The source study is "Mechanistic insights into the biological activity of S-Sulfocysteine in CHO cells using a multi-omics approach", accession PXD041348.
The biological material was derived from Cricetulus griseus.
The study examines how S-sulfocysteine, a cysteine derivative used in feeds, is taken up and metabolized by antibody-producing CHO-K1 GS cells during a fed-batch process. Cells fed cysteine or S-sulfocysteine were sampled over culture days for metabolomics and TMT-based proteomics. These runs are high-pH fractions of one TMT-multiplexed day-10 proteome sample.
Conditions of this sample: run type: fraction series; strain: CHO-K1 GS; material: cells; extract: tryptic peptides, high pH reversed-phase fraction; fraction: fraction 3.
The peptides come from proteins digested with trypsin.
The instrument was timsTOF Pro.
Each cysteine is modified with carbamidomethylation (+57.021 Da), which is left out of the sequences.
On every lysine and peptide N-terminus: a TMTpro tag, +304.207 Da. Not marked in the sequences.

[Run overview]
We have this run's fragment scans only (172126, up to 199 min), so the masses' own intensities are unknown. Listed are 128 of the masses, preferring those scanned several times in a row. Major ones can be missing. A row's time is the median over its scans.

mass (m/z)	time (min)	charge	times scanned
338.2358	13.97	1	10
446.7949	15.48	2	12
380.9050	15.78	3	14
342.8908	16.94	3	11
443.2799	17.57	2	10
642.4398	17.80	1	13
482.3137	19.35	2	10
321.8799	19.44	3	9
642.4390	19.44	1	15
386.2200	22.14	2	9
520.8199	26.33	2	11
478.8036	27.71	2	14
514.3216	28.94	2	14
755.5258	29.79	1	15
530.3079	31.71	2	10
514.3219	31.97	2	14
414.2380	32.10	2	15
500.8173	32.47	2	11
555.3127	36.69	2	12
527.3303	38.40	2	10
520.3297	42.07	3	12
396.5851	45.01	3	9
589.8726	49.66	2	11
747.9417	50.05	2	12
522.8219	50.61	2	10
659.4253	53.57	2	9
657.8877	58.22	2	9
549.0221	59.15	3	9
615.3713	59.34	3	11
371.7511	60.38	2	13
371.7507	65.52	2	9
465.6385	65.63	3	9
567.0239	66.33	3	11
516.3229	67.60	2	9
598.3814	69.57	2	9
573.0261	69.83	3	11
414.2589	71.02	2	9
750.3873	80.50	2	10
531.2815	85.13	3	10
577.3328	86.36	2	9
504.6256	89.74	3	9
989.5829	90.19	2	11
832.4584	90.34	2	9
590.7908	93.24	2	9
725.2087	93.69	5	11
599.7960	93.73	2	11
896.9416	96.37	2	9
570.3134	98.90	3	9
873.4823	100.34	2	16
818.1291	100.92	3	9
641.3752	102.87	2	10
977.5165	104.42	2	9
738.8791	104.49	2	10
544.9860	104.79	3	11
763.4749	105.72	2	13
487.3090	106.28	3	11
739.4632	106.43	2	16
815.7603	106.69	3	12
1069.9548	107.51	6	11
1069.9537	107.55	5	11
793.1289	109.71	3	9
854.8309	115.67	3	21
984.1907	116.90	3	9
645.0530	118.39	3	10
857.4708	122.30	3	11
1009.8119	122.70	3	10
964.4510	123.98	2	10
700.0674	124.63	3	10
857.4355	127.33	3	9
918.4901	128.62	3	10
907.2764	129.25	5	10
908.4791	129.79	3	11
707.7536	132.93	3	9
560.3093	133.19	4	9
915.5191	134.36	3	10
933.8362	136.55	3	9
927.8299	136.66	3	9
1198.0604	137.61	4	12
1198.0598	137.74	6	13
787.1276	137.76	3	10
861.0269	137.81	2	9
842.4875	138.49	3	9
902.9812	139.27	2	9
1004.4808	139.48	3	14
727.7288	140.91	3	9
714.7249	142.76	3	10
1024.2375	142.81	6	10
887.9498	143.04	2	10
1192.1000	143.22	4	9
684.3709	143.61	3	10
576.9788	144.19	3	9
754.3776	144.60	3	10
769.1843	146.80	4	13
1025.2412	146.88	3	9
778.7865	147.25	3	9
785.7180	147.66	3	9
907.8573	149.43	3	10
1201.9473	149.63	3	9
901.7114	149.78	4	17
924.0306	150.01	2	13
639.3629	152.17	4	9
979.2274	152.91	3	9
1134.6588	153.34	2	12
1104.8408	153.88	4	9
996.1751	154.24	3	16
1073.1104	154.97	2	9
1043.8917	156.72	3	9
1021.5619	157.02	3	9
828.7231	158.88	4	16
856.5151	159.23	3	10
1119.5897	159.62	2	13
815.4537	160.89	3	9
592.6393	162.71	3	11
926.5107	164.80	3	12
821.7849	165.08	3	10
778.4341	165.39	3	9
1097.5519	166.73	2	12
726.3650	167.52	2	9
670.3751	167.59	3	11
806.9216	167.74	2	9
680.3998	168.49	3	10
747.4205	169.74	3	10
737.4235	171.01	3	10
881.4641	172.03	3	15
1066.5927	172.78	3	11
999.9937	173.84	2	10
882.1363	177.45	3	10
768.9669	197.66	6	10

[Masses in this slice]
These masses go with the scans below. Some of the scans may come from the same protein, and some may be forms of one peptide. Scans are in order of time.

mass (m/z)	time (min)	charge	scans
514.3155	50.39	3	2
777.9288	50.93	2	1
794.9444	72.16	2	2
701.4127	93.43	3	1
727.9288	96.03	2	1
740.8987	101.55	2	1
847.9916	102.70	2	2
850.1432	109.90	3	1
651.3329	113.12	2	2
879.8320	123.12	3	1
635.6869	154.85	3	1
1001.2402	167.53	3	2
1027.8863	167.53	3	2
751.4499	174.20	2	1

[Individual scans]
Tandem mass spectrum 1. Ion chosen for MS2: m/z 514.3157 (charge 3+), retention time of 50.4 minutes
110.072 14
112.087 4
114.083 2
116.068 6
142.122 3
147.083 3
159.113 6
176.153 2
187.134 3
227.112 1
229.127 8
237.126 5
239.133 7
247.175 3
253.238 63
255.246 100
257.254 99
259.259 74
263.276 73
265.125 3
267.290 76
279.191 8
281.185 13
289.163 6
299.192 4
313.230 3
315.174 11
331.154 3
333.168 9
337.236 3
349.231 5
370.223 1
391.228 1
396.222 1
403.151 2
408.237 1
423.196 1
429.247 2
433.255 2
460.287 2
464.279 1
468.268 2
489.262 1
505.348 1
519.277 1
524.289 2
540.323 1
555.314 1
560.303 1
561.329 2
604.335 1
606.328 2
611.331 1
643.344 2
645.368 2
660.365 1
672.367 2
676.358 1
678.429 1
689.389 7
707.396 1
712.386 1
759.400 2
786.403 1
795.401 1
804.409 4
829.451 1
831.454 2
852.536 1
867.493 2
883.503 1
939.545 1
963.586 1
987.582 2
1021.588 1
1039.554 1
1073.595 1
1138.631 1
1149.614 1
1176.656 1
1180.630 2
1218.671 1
Best hit: KDQTLTAR (0.75); or anything else (0.25)
Source protein: Structural maintenance of chromosomes flexible hinge domain-containing protein 1 (Smchd1, A0A9J7F898), if the peptide is right
Annotated peaks:
- 460.287: y4+
- 561.329: y5+
- 689.389: y6+
- 804.409: y7+
- 852.536: b2+
- 229.127: y2-NH3+
- 672.367: y6-NH3+
- 786.403: y7-H2O+
- 112.087: imm. R-NH3

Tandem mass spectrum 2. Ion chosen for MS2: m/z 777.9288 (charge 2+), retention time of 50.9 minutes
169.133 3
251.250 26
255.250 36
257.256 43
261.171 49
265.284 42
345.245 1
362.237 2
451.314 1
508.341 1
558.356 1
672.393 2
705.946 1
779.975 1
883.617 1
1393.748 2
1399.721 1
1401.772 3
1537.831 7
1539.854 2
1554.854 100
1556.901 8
Best hit: GPVNSCQGK (0.90)
Source protein: Structural maintenance of chromosomes flexible hinge domain-containing protein 1 (Smchd1, A0A9J7F898)
Annotated peaks:
- 451.314: y1+
- 508.341: y2+
- 362.237: b1+
- 558.356: b3+
- 672.393: b4+
- 1554.854: prec+

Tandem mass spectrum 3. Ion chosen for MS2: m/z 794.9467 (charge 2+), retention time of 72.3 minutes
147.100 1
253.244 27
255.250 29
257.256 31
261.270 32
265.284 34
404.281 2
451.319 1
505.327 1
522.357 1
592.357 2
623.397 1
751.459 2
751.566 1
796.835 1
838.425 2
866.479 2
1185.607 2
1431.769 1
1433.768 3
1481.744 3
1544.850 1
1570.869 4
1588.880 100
Best hit: VTSMDQTAK (0.90)
Source protein: TEA domain family member 1 (Tead1, A0A8C2M0F3)
Annotated peaks:
- 451.319: y1+
- 522.357: y2+
- 623.397: y3+
- 751.459: y4+
- 866.479: y5+
- 1185.607: y8+
- 404.281: b1+
- 505.327: b2+
- 592.357: b3+
- 838.425: b5+
- 1588.880: prec+

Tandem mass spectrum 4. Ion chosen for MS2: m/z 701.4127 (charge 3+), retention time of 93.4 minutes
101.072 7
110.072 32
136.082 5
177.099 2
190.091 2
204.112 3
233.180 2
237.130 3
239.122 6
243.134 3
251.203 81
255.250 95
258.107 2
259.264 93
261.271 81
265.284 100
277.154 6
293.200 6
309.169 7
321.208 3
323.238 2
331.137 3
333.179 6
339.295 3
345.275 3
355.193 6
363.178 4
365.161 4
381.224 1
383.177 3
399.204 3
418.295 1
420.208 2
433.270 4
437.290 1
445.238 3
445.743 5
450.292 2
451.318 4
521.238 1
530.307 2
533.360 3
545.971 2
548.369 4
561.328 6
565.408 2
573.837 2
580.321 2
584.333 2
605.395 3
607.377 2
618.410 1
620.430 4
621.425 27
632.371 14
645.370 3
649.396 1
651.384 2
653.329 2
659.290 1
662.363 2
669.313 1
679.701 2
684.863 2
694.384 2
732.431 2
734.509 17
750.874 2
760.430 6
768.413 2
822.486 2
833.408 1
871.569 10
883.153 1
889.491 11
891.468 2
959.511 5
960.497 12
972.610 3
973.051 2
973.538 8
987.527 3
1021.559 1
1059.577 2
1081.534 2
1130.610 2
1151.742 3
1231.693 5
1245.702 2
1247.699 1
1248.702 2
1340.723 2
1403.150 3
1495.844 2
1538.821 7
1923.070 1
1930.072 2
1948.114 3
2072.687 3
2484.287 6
Best hit: QQAQEAVATHLGLK (0.99)
Source protein: Protoporphyrinogen oxidase (Ppox, G3HU16)
Annotated peaks:
- 451.318: y1+
- 621.425: y3+
- 734.509: y4+
- 871.569: y5+
- 972.610: y6+
- 607.377: y9++
- 433.270: b1+
- 561.328: b2+
- 632.371: b3+
- 760.430: b4+
- 960.497: b6+
- 1059.577: b7+
- 1130.610: b8+
- 684.863: b10++
- 1538.821: b12+
- 732.431: a4+
- 101.072: imm. Q
- 110.072: imm. H

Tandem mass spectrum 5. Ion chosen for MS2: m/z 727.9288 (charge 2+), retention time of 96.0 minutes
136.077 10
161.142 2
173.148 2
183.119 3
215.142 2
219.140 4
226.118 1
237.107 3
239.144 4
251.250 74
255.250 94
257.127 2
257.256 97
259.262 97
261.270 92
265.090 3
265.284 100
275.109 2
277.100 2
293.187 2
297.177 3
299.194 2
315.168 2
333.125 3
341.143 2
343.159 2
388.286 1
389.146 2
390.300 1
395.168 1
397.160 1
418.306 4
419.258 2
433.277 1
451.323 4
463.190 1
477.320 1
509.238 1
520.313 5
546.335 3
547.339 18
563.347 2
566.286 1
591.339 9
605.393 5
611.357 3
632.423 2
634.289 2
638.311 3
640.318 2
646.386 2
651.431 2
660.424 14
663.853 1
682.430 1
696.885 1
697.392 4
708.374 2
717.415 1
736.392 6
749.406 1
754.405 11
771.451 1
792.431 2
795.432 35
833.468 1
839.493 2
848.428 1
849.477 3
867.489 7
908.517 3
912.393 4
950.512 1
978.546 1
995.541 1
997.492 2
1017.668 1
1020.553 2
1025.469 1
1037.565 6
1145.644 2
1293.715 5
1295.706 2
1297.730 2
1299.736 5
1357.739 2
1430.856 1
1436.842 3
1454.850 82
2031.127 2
Best hit: IEIPSCK (0.90)
Source protein: Structural maintenance of chromosomes flexible hinge domain-containing protein 1 (Smchd1, A0A9J7F898)
Annotated peaks:
- 451.323: y1+
- 611.357: y2+
- 795.432: y4+
- 908.517: y5+
- 1037.565: y6+
- 418.306: b1+
- 547.339: b2+
- 660.424: b3+
- 1020.553: y6-NH3+
- 390.300: a1+
- 632.423: a3+
- 1454.850: prec+

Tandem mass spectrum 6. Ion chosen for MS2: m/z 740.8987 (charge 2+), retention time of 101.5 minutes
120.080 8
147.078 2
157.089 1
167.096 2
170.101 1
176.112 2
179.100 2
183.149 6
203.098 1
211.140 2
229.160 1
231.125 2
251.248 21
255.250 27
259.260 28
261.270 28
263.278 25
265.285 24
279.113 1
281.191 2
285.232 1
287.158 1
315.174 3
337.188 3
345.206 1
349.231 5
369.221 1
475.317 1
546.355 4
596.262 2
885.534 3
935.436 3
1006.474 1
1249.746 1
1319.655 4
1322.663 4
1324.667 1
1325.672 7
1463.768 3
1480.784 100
Best hit: GLAPIECFNR (0.90)
Source protein: Structural maintenance of chromosomes flexible hinge domain-containing protein 1 (Smchd1, A0A9J7F898)
Annotated peaks:
- 596.262: y4+
- 935.436: y7+
- 1006.474: y8+
- 475.317: b2+
- 546.355: b3+
- 885.534: b6+
- 1480.784: prec+
- 120.080: imm. F

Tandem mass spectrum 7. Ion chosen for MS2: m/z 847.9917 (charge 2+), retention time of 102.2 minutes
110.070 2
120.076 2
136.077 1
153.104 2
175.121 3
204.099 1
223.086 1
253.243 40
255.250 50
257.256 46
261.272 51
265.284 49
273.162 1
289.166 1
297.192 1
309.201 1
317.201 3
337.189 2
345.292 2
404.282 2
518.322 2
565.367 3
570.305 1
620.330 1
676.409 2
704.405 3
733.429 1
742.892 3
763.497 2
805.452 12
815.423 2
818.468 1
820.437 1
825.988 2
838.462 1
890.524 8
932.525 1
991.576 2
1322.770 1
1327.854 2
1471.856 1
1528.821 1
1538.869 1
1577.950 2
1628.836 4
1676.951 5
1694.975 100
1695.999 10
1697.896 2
Best hit: VNWTPEVNK (0.90)
Source protein: Structural maintenance of chromosomes flexible hinge domain-containing protein 1 (Smchd1, A0A9J7F898)
Annotated peaks:
- 565.367: y2+
- 890.524: y5+
- 991.576: y6+
- 404.282: b1+
- 518.322: b2+
- 704.405: b3+
- 805.452: b4+
- 676.409: a3+
- 1694.975: prec+

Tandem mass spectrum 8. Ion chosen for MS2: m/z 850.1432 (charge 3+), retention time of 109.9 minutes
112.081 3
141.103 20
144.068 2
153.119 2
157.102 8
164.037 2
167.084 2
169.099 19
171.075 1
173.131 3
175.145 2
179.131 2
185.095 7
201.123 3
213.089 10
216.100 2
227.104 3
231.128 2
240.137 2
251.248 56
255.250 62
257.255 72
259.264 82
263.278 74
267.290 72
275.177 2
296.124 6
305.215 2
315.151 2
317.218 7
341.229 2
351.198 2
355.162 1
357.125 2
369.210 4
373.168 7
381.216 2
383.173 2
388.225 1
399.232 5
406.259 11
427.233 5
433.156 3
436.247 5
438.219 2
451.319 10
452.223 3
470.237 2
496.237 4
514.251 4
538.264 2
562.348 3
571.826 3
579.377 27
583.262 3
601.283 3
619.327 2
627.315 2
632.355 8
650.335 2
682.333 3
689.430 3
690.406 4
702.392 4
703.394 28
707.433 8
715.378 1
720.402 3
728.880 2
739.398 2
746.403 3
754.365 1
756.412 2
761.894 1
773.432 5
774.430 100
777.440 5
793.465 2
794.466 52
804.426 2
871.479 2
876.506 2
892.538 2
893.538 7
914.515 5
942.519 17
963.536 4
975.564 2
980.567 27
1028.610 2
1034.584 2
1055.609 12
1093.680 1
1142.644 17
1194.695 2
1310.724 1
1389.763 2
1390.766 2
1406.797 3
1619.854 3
Best hit: TPEAAPALSPDTLSVSQQK (0.99)
Source protein: Transport and Golgi organization protein 6 homolog isoform X1 (Tango6, A0A8C2QCD8)
Annotated peaks:
- 451.319: y1+
- 579.377: y2+
- 707.433: y3+
- 794.466: y4+
- 893.538: y5+
- 980.567: y6+
- 1194.695: y8+
- 1406.797: y10+
- 406.259: b1+
- 632.355: b3+
- 703.394: b4+
- 774.430: b5+
- 871.479: b6+
- 942.519: b7+
- 1055.609: b8+
- 1142.644: b9+
- 562.348: y2-NH3+
- 690.406: y3-NH3+
- 777.440: y4-NH3+
- 876.506: y5-NH3+
- 963.536: y6-NH3+
- 1389.763: y10-NH3+
- 914.515: y15-H2O++
- 756.412: b5-H2O+
- 369.210: int(PALS)
- 514.251: int(PDTLS)
- 305.215: tag ion
- 1390.766: y10-NH3+ M+1

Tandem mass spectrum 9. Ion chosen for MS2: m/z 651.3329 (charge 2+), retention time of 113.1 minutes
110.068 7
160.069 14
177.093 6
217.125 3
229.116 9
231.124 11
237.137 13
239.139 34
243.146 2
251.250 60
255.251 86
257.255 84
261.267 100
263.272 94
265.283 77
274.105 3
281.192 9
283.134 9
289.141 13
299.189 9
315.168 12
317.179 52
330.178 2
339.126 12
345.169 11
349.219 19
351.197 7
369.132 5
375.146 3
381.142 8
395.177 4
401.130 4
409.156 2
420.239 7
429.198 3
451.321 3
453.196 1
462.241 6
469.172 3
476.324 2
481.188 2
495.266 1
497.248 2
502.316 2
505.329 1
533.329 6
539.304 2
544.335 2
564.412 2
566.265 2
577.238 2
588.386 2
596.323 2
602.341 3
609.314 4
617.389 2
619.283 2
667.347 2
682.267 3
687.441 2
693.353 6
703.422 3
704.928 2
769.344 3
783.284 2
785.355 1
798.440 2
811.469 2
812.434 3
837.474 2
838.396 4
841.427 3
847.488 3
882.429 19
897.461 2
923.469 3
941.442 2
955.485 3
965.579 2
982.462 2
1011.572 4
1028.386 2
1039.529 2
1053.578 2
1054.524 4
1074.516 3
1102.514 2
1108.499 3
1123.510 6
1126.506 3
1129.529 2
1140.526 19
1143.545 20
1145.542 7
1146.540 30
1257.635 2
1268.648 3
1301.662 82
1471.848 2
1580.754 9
Best hit: DLCFTWR (0.90)
Source protein: Structural maintenance of chromosomes flexible hinge domain-containing protein 1 (Smchd1, A0A9J7F898)
Annotated peaks:
- 462.241: y3+
- 609.314: y4+
- 769.344: y5+
- 882.429: y6+
- 420.239: b1+
- 533.329: b2+
- 693.353: b3+
- 923.469: b5-H2O+
- 505.329: a2+
- 1301.662: prec+

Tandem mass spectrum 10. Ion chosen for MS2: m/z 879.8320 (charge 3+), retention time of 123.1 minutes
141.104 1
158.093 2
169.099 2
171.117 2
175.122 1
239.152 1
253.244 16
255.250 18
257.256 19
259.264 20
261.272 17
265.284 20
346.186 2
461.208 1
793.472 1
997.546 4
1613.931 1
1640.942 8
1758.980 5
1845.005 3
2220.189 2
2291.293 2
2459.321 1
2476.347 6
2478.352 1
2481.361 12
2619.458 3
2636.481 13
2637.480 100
Best hit: LLFDETQGKPAVAVVDNGR (0.90)
Source protein: Structural maintenance of chromosomes flexible hinge domain-containing protein 1 (Smchd1, A0A9J7F898)
Annotated peaks:
- 175.122: y1+
- 346.186: y3+
- 461.208: y4+
- 997.546: y10+
- 1845.005: y15+
- 2220.189: y18+
- 793.472: b4+
- 1640.942: b9+
- 158.093: y1-NH3+
- 2637.480: prec+

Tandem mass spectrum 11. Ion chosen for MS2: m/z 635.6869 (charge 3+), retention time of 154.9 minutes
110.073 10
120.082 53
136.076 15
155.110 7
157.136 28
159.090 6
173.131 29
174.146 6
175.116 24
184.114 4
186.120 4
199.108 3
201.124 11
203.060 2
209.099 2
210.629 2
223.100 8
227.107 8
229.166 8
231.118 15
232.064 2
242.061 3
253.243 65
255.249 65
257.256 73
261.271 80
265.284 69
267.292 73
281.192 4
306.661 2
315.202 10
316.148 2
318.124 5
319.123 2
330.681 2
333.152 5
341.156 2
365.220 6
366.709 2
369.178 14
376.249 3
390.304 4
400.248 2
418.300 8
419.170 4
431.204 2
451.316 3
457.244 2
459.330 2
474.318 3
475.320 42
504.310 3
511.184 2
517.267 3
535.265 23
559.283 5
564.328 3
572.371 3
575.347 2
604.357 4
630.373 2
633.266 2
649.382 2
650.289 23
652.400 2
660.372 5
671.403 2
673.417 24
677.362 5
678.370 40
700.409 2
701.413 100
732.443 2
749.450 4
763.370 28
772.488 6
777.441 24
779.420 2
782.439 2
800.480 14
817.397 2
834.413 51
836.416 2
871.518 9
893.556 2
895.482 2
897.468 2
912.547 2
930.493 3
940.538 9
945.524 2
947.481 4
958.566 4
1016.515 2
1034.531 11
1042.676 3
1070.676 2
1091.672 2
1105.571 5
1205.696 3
Best hit: LGPEVASLAIDSLCR (0.99)
Source protein: Protoporphyrinogen oxidase (Ppox, G3HU16)
Annotated peaks:
- 175.116: y1+
- 535.265: y4+
- 650.289: y5+
- 763.370: y6+
- 834.413: y7+
- 947.481: y8+
- 1034.531: y9+
- 1105.571: y10+
- 418.300: b1+
- 475.320: b2+
- 572.371: b3+
- 701.413: b4+
- 800.480: b5+
- 871.518: b6+
- 958.566: b7+
- 318.124: y2-NH3+
- 431.204: y3-NH3+
- 633.266: y5-NH3+
- 817.397: y7-NH3+
- 1016.515: y9-H2O+
- 940.538: b7-H2O+
- 390.304: a1+
- 673.417: a4+
- 772.488: a5+
- 316.148: int(IDS)

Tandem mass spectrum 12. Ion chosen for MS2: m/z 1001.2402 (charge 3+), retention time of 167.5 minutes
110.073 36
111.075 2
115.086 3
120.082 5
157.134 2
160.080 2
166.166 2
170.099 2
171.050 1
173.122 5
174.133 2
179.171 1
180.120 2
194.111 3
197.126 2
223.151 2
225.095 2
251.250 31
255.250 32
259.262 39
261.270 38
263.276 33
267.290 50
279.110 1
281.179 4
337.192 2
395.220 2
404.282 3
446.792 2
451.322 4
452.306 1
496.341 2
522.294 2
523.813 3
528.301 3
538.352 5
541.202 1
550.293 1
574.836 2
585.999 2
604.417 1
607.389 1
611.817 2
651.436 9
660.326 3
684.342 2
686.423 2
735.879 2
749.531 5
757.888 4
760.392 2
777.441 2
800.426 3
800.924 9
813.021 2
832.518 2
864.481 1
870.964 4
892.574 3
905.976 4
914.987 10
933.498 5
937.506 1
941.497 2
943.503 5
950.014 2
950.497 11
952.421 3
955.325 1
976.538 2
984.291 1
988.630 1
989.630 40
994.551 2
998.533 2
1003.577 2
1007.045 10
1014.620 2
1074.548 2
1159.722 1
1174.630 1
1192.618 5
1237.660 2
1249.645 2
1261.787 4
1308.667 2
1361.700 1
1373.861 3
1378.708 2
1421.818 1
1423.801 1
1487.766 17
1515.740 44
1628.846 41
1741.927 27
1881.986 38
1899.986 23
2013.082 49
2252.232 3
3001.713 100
Best hit: VSLGDSSLEADHIISAIPAAVLSK (0.99)
Source protein: Protoporphyrinogen oxidase (Ppox, G3HU16)
Annotated peaks:
- 451.322: y1+
- 538.352: y2+
- 651.436: y3+
- 892.574: y6+
- 446.792: y6++
- 989.630: y7+
- 1373.861: y11+
- 404.282: b1+
- 950.497: b7+
- 1192.618: b9+
- 1378.708: b11+
- 1515.740: b12+
- 1628.846: b13+
- 1741.927: b14+
- 914.987: b15++
- 1899.986: b16+
- 2013.082: b17+
- 1007.045: b17++
- 2252.232: b20+
- 1174.630: b9-H2O+
- 905.976: b15-H2O++
- 1881.986: b16-H2O+
- 941.497: b16-H2O++
- 1487.766: a12+
- 3001.713: prec+
- 110.073: imm. H
- 111.075: imm. H M+1

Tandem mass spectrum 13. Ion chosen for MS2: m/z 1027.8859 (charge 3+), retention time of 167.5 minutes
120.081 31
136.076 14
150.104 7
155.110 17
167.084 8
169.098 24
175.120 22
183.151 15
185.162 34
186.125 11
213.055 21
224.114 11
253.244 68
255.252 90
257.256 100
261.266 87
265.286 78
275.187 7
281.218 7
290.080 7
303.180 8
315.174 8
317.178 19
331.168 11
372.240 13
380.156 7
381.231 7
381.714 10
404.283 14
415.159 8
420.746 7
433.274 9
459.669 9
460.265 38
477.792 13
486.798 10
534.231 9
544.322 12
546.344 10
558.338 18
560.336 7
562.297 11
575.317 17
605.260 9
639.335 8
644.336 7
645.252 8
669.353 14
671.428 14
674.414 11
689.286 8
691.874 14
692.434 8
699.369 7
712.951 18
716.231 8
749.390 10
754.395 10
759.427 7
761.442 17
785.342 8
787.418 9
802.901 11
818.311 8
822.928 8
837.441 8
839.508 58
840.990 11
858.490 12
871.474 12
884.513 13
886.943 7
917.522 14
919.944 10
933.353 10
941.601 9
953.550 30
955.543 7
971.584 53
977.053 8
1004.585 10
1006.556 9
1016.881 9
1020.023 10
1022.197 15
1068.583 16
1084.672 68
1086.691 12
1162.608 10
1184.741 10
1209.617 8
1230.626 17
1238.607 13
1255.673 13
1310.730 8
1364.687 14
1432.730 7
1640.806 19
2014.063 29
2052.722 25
Best hit: QLQSPLIVQLCDQWDNPALVANVR (0.99)
Source protein: Structural maintenance of chromosomes flexible hinge domain-containing protein 1 (Smchd1, A0A9J7F898)
Annotated peaks:
- 175.120: y1+
- 558.338: y5+
- 671.428: y6+
- 839.508: y8+
- 953.550: y9+
- 1068.583: y10+
- 691.874: y12++
- 749.390: y13++
- 433.274: b1+
- 674.414: b3+
- 761.442: b4+
- 858.490: b5+
- 971.584: b6+
- 1084.672: b7+
- 2014.063: b14+
- 1364.687: y12-H2O+
- 1022.197: prec-NH3+++

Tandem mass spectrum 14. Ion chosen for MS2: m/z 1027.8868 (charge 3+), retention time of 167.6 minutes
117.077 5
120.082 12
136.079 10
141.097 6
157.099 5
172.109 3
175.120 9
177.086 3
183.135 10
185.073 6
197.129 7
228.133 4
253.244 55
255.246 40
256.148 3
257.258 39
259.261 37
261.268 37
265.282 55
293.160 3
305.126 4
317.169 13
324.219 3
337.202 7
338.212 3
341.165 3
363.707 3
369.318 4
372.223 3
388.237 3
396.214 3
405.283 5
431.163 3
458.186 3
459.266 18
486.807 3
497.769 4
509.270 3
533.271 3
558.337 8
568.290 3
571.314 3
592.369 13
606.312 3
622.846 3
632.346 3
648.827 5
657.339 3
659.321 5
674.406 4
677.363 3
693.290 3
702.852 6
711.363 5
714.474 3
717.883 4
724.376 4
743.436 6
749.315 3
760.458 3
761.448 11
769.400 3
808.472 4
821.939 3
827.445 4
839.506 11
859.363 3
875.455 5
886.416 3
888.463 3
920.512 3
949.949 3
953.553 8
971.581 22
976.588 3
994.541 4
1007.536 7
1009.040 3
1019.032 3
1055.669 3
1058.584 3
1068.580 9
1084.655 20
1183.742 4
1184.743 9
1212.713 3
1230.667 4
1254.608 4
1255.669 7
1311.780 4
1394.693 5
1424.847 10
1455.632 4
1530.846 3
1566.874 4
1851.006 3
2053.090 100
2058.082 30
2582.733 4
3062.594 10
Same precursor as scan 13 and at about the same time. Shared peaks include that scan's b4+, b6+, b7+, y1+, y5+, y8+, y9+ and y10+.
Best hit: QLQSPLIVQLCDQWDNPALVANVR (0.99)
Source protein: Structural maintenance of chromosomes flexible hinge domain-containing protein 1 (Smchd1, A0A9J7F898)
Annotated peaks:
- 175.120: y1+
- 388.237: y3+
- 459.266: y4+
- 558.337: y5+
- 839.506: y8+
- 953.553: y9+
- 1068.580: y10+
- 949.949: y16++
- 674.406: b3+
- 761.448: b4+
- 971.581: b6+
- 1084.655: b7+
- 1183.742: b8+
- 1311.780: b9+
- 743.436: b4-H2O+
- 1566.874: b11-H2O+
- 405.283: a1+

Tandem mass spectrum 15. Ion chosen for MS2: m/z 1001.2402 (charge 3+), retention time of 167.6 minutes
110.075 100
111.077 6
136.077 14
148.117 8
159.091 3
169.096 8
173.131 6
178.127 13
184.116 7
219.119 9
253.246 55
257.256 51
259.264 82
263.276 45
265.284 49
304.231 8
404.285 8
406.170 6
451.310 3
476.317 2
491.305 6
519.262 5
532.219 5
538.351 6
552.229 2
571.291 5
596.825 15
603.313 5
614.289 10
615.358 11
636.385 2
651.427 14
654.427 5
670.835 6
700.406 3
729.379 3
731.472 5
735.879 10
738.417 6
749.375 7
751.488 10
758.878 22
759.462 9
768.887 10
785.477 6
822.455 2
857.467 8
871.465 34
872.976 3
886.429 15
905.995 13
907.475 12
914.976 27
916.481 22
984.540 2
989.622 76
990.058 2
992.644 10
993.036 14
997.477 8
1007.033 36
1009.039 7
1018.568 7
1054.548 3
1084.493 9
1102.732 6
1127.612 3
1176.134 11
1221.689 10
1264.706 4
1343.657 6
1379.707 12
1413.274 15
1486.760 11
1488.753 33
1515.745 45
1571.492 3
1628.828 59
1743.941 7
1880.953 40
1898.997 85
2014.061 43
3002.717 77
Same precursor as scan 12 and at about the same time. Recurring here: scan 12's b12+, b13+, b15++, b17++, y1+, y2+, y3+ and y7+.
Best hit: VSLGDSSLEADHIISAIPAAVLSK (0.90)
Source protein: Protoporphyrinogen oxidase (Ppox, G3HU16)
Annotated peaks:
- 451.310: y1+
- 538.351: y2+
- 651.427: y3+
- 989.622: y7+
- 404.285: b1+
- 491.305: b2+
- 1515.745: b12+
- 1628.828: b13+
- 871.465: b14++
- 914.976: b15++
- 1007.033: b17++
- 1176.134: b21++
- 749.375: b12-H2O++

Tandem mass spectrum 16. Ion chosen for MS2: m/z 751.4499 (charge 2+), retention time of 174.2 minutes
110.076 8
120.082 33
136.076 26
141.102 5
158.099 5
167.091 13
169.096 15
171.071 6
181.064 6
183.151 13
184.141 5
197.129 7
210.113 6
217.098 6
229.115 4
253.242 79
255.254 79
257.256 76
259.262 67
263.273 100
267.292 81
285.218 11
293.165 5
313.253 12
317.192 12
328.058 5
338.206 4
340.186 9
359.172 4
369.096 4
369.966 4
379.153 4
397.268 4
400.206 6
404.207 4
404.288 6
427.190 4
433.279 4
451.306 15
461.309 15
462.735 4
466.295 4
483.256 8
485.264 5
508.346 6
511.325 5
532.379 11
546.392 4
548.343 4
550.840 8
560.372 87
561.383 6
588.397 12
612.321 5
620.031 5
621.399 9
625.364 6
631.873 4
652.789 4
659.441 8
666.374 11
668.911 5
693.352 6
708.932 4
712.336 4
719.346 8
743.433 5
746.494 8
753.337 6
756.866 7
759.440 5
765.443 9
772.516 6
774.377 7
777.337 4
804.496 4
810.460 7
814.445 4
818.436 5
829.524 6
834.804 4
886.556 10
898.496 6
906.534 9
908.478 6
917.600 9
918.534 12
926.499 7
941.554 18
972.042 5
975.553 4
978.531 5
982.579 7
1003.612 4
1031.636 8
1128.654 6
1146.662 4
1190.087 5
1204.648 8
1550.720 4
Best hit: VGVPFNIPLEL (0.30); or anything else (0.70)
Source protein: Structural maintenance of chromosomes flexible hinge domain-containing protein 1 (Smchd1, A0A9J7F898), if the peptide is right
Annotated peaks:
- 404.288: b1+
- 461.309: b2+
- 560.372: b3+
- 804.496: b5+
- 918.534: b6+
- 1031.636: b7+
- 1128.654: b8+
- 532.379: a3+
- 120.082: imm. F

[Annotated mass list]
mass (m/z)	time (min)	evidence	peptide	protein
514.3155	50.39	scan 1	KDQTLTAR (uncertain)	Smchd1, if the peptide is right
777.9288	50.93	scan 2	GPVNSCQGK	Smchd1
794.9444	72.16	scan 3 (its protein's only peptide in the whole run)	VTSMDQTAK	Tead1 (rests on one peptide)
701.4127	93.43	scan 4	QQAQEAVATHLGLK	Ppox
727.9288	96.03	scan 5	IEIPSCK	Smchd1
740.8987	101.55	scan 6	GLAPIECFNR	Smchd1
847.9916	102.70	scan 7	VNWTPEVNK	Smchd1
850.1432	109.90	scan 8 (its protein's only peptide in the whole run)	TPEAAPALSPDTLSVSQQK	Tango6 (rests on one peptide)
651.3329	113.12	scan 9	DLCFTWR	Smchd1
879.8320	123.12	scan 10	LLFDETQGKPAVAVVDNGR	Smchd1
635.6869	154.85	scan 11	LGPEVASLAIDSLCR	Ppox
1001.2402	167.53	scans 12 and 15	VSLGDSSLEADHIISAIPAAVLSK	Ppox
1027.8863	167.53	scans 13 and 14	QLQSPLIVQLCDQWDNPALVANVR	Smchd1
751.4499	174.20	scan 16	VGVPFNIPLEL (only a guess)	Smchd1, if the peptide is right

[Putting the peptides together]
- Scans 2, 5, 6, 7, 9, 10, 13 and 14: 7 peptides of Structural maintenance of chromosomes flexible hinge domain-containing protein 1 (Smchd1, A0A9J7F898). These scans cover residues 166-184, 496-505, 889-897, 1010-1016, 1090-1098, 1230-1236 and 1273-1296 of its 2003 residues. Scans 1 and 16 may belong here too.
- Scans 4, 11, 12 and 15: 3 peptides of Protoporphyrinogen oxidase (Ppox, G3HU16). These scans cover residues 154-168, 270-293 and 391-404 of its 477 residues.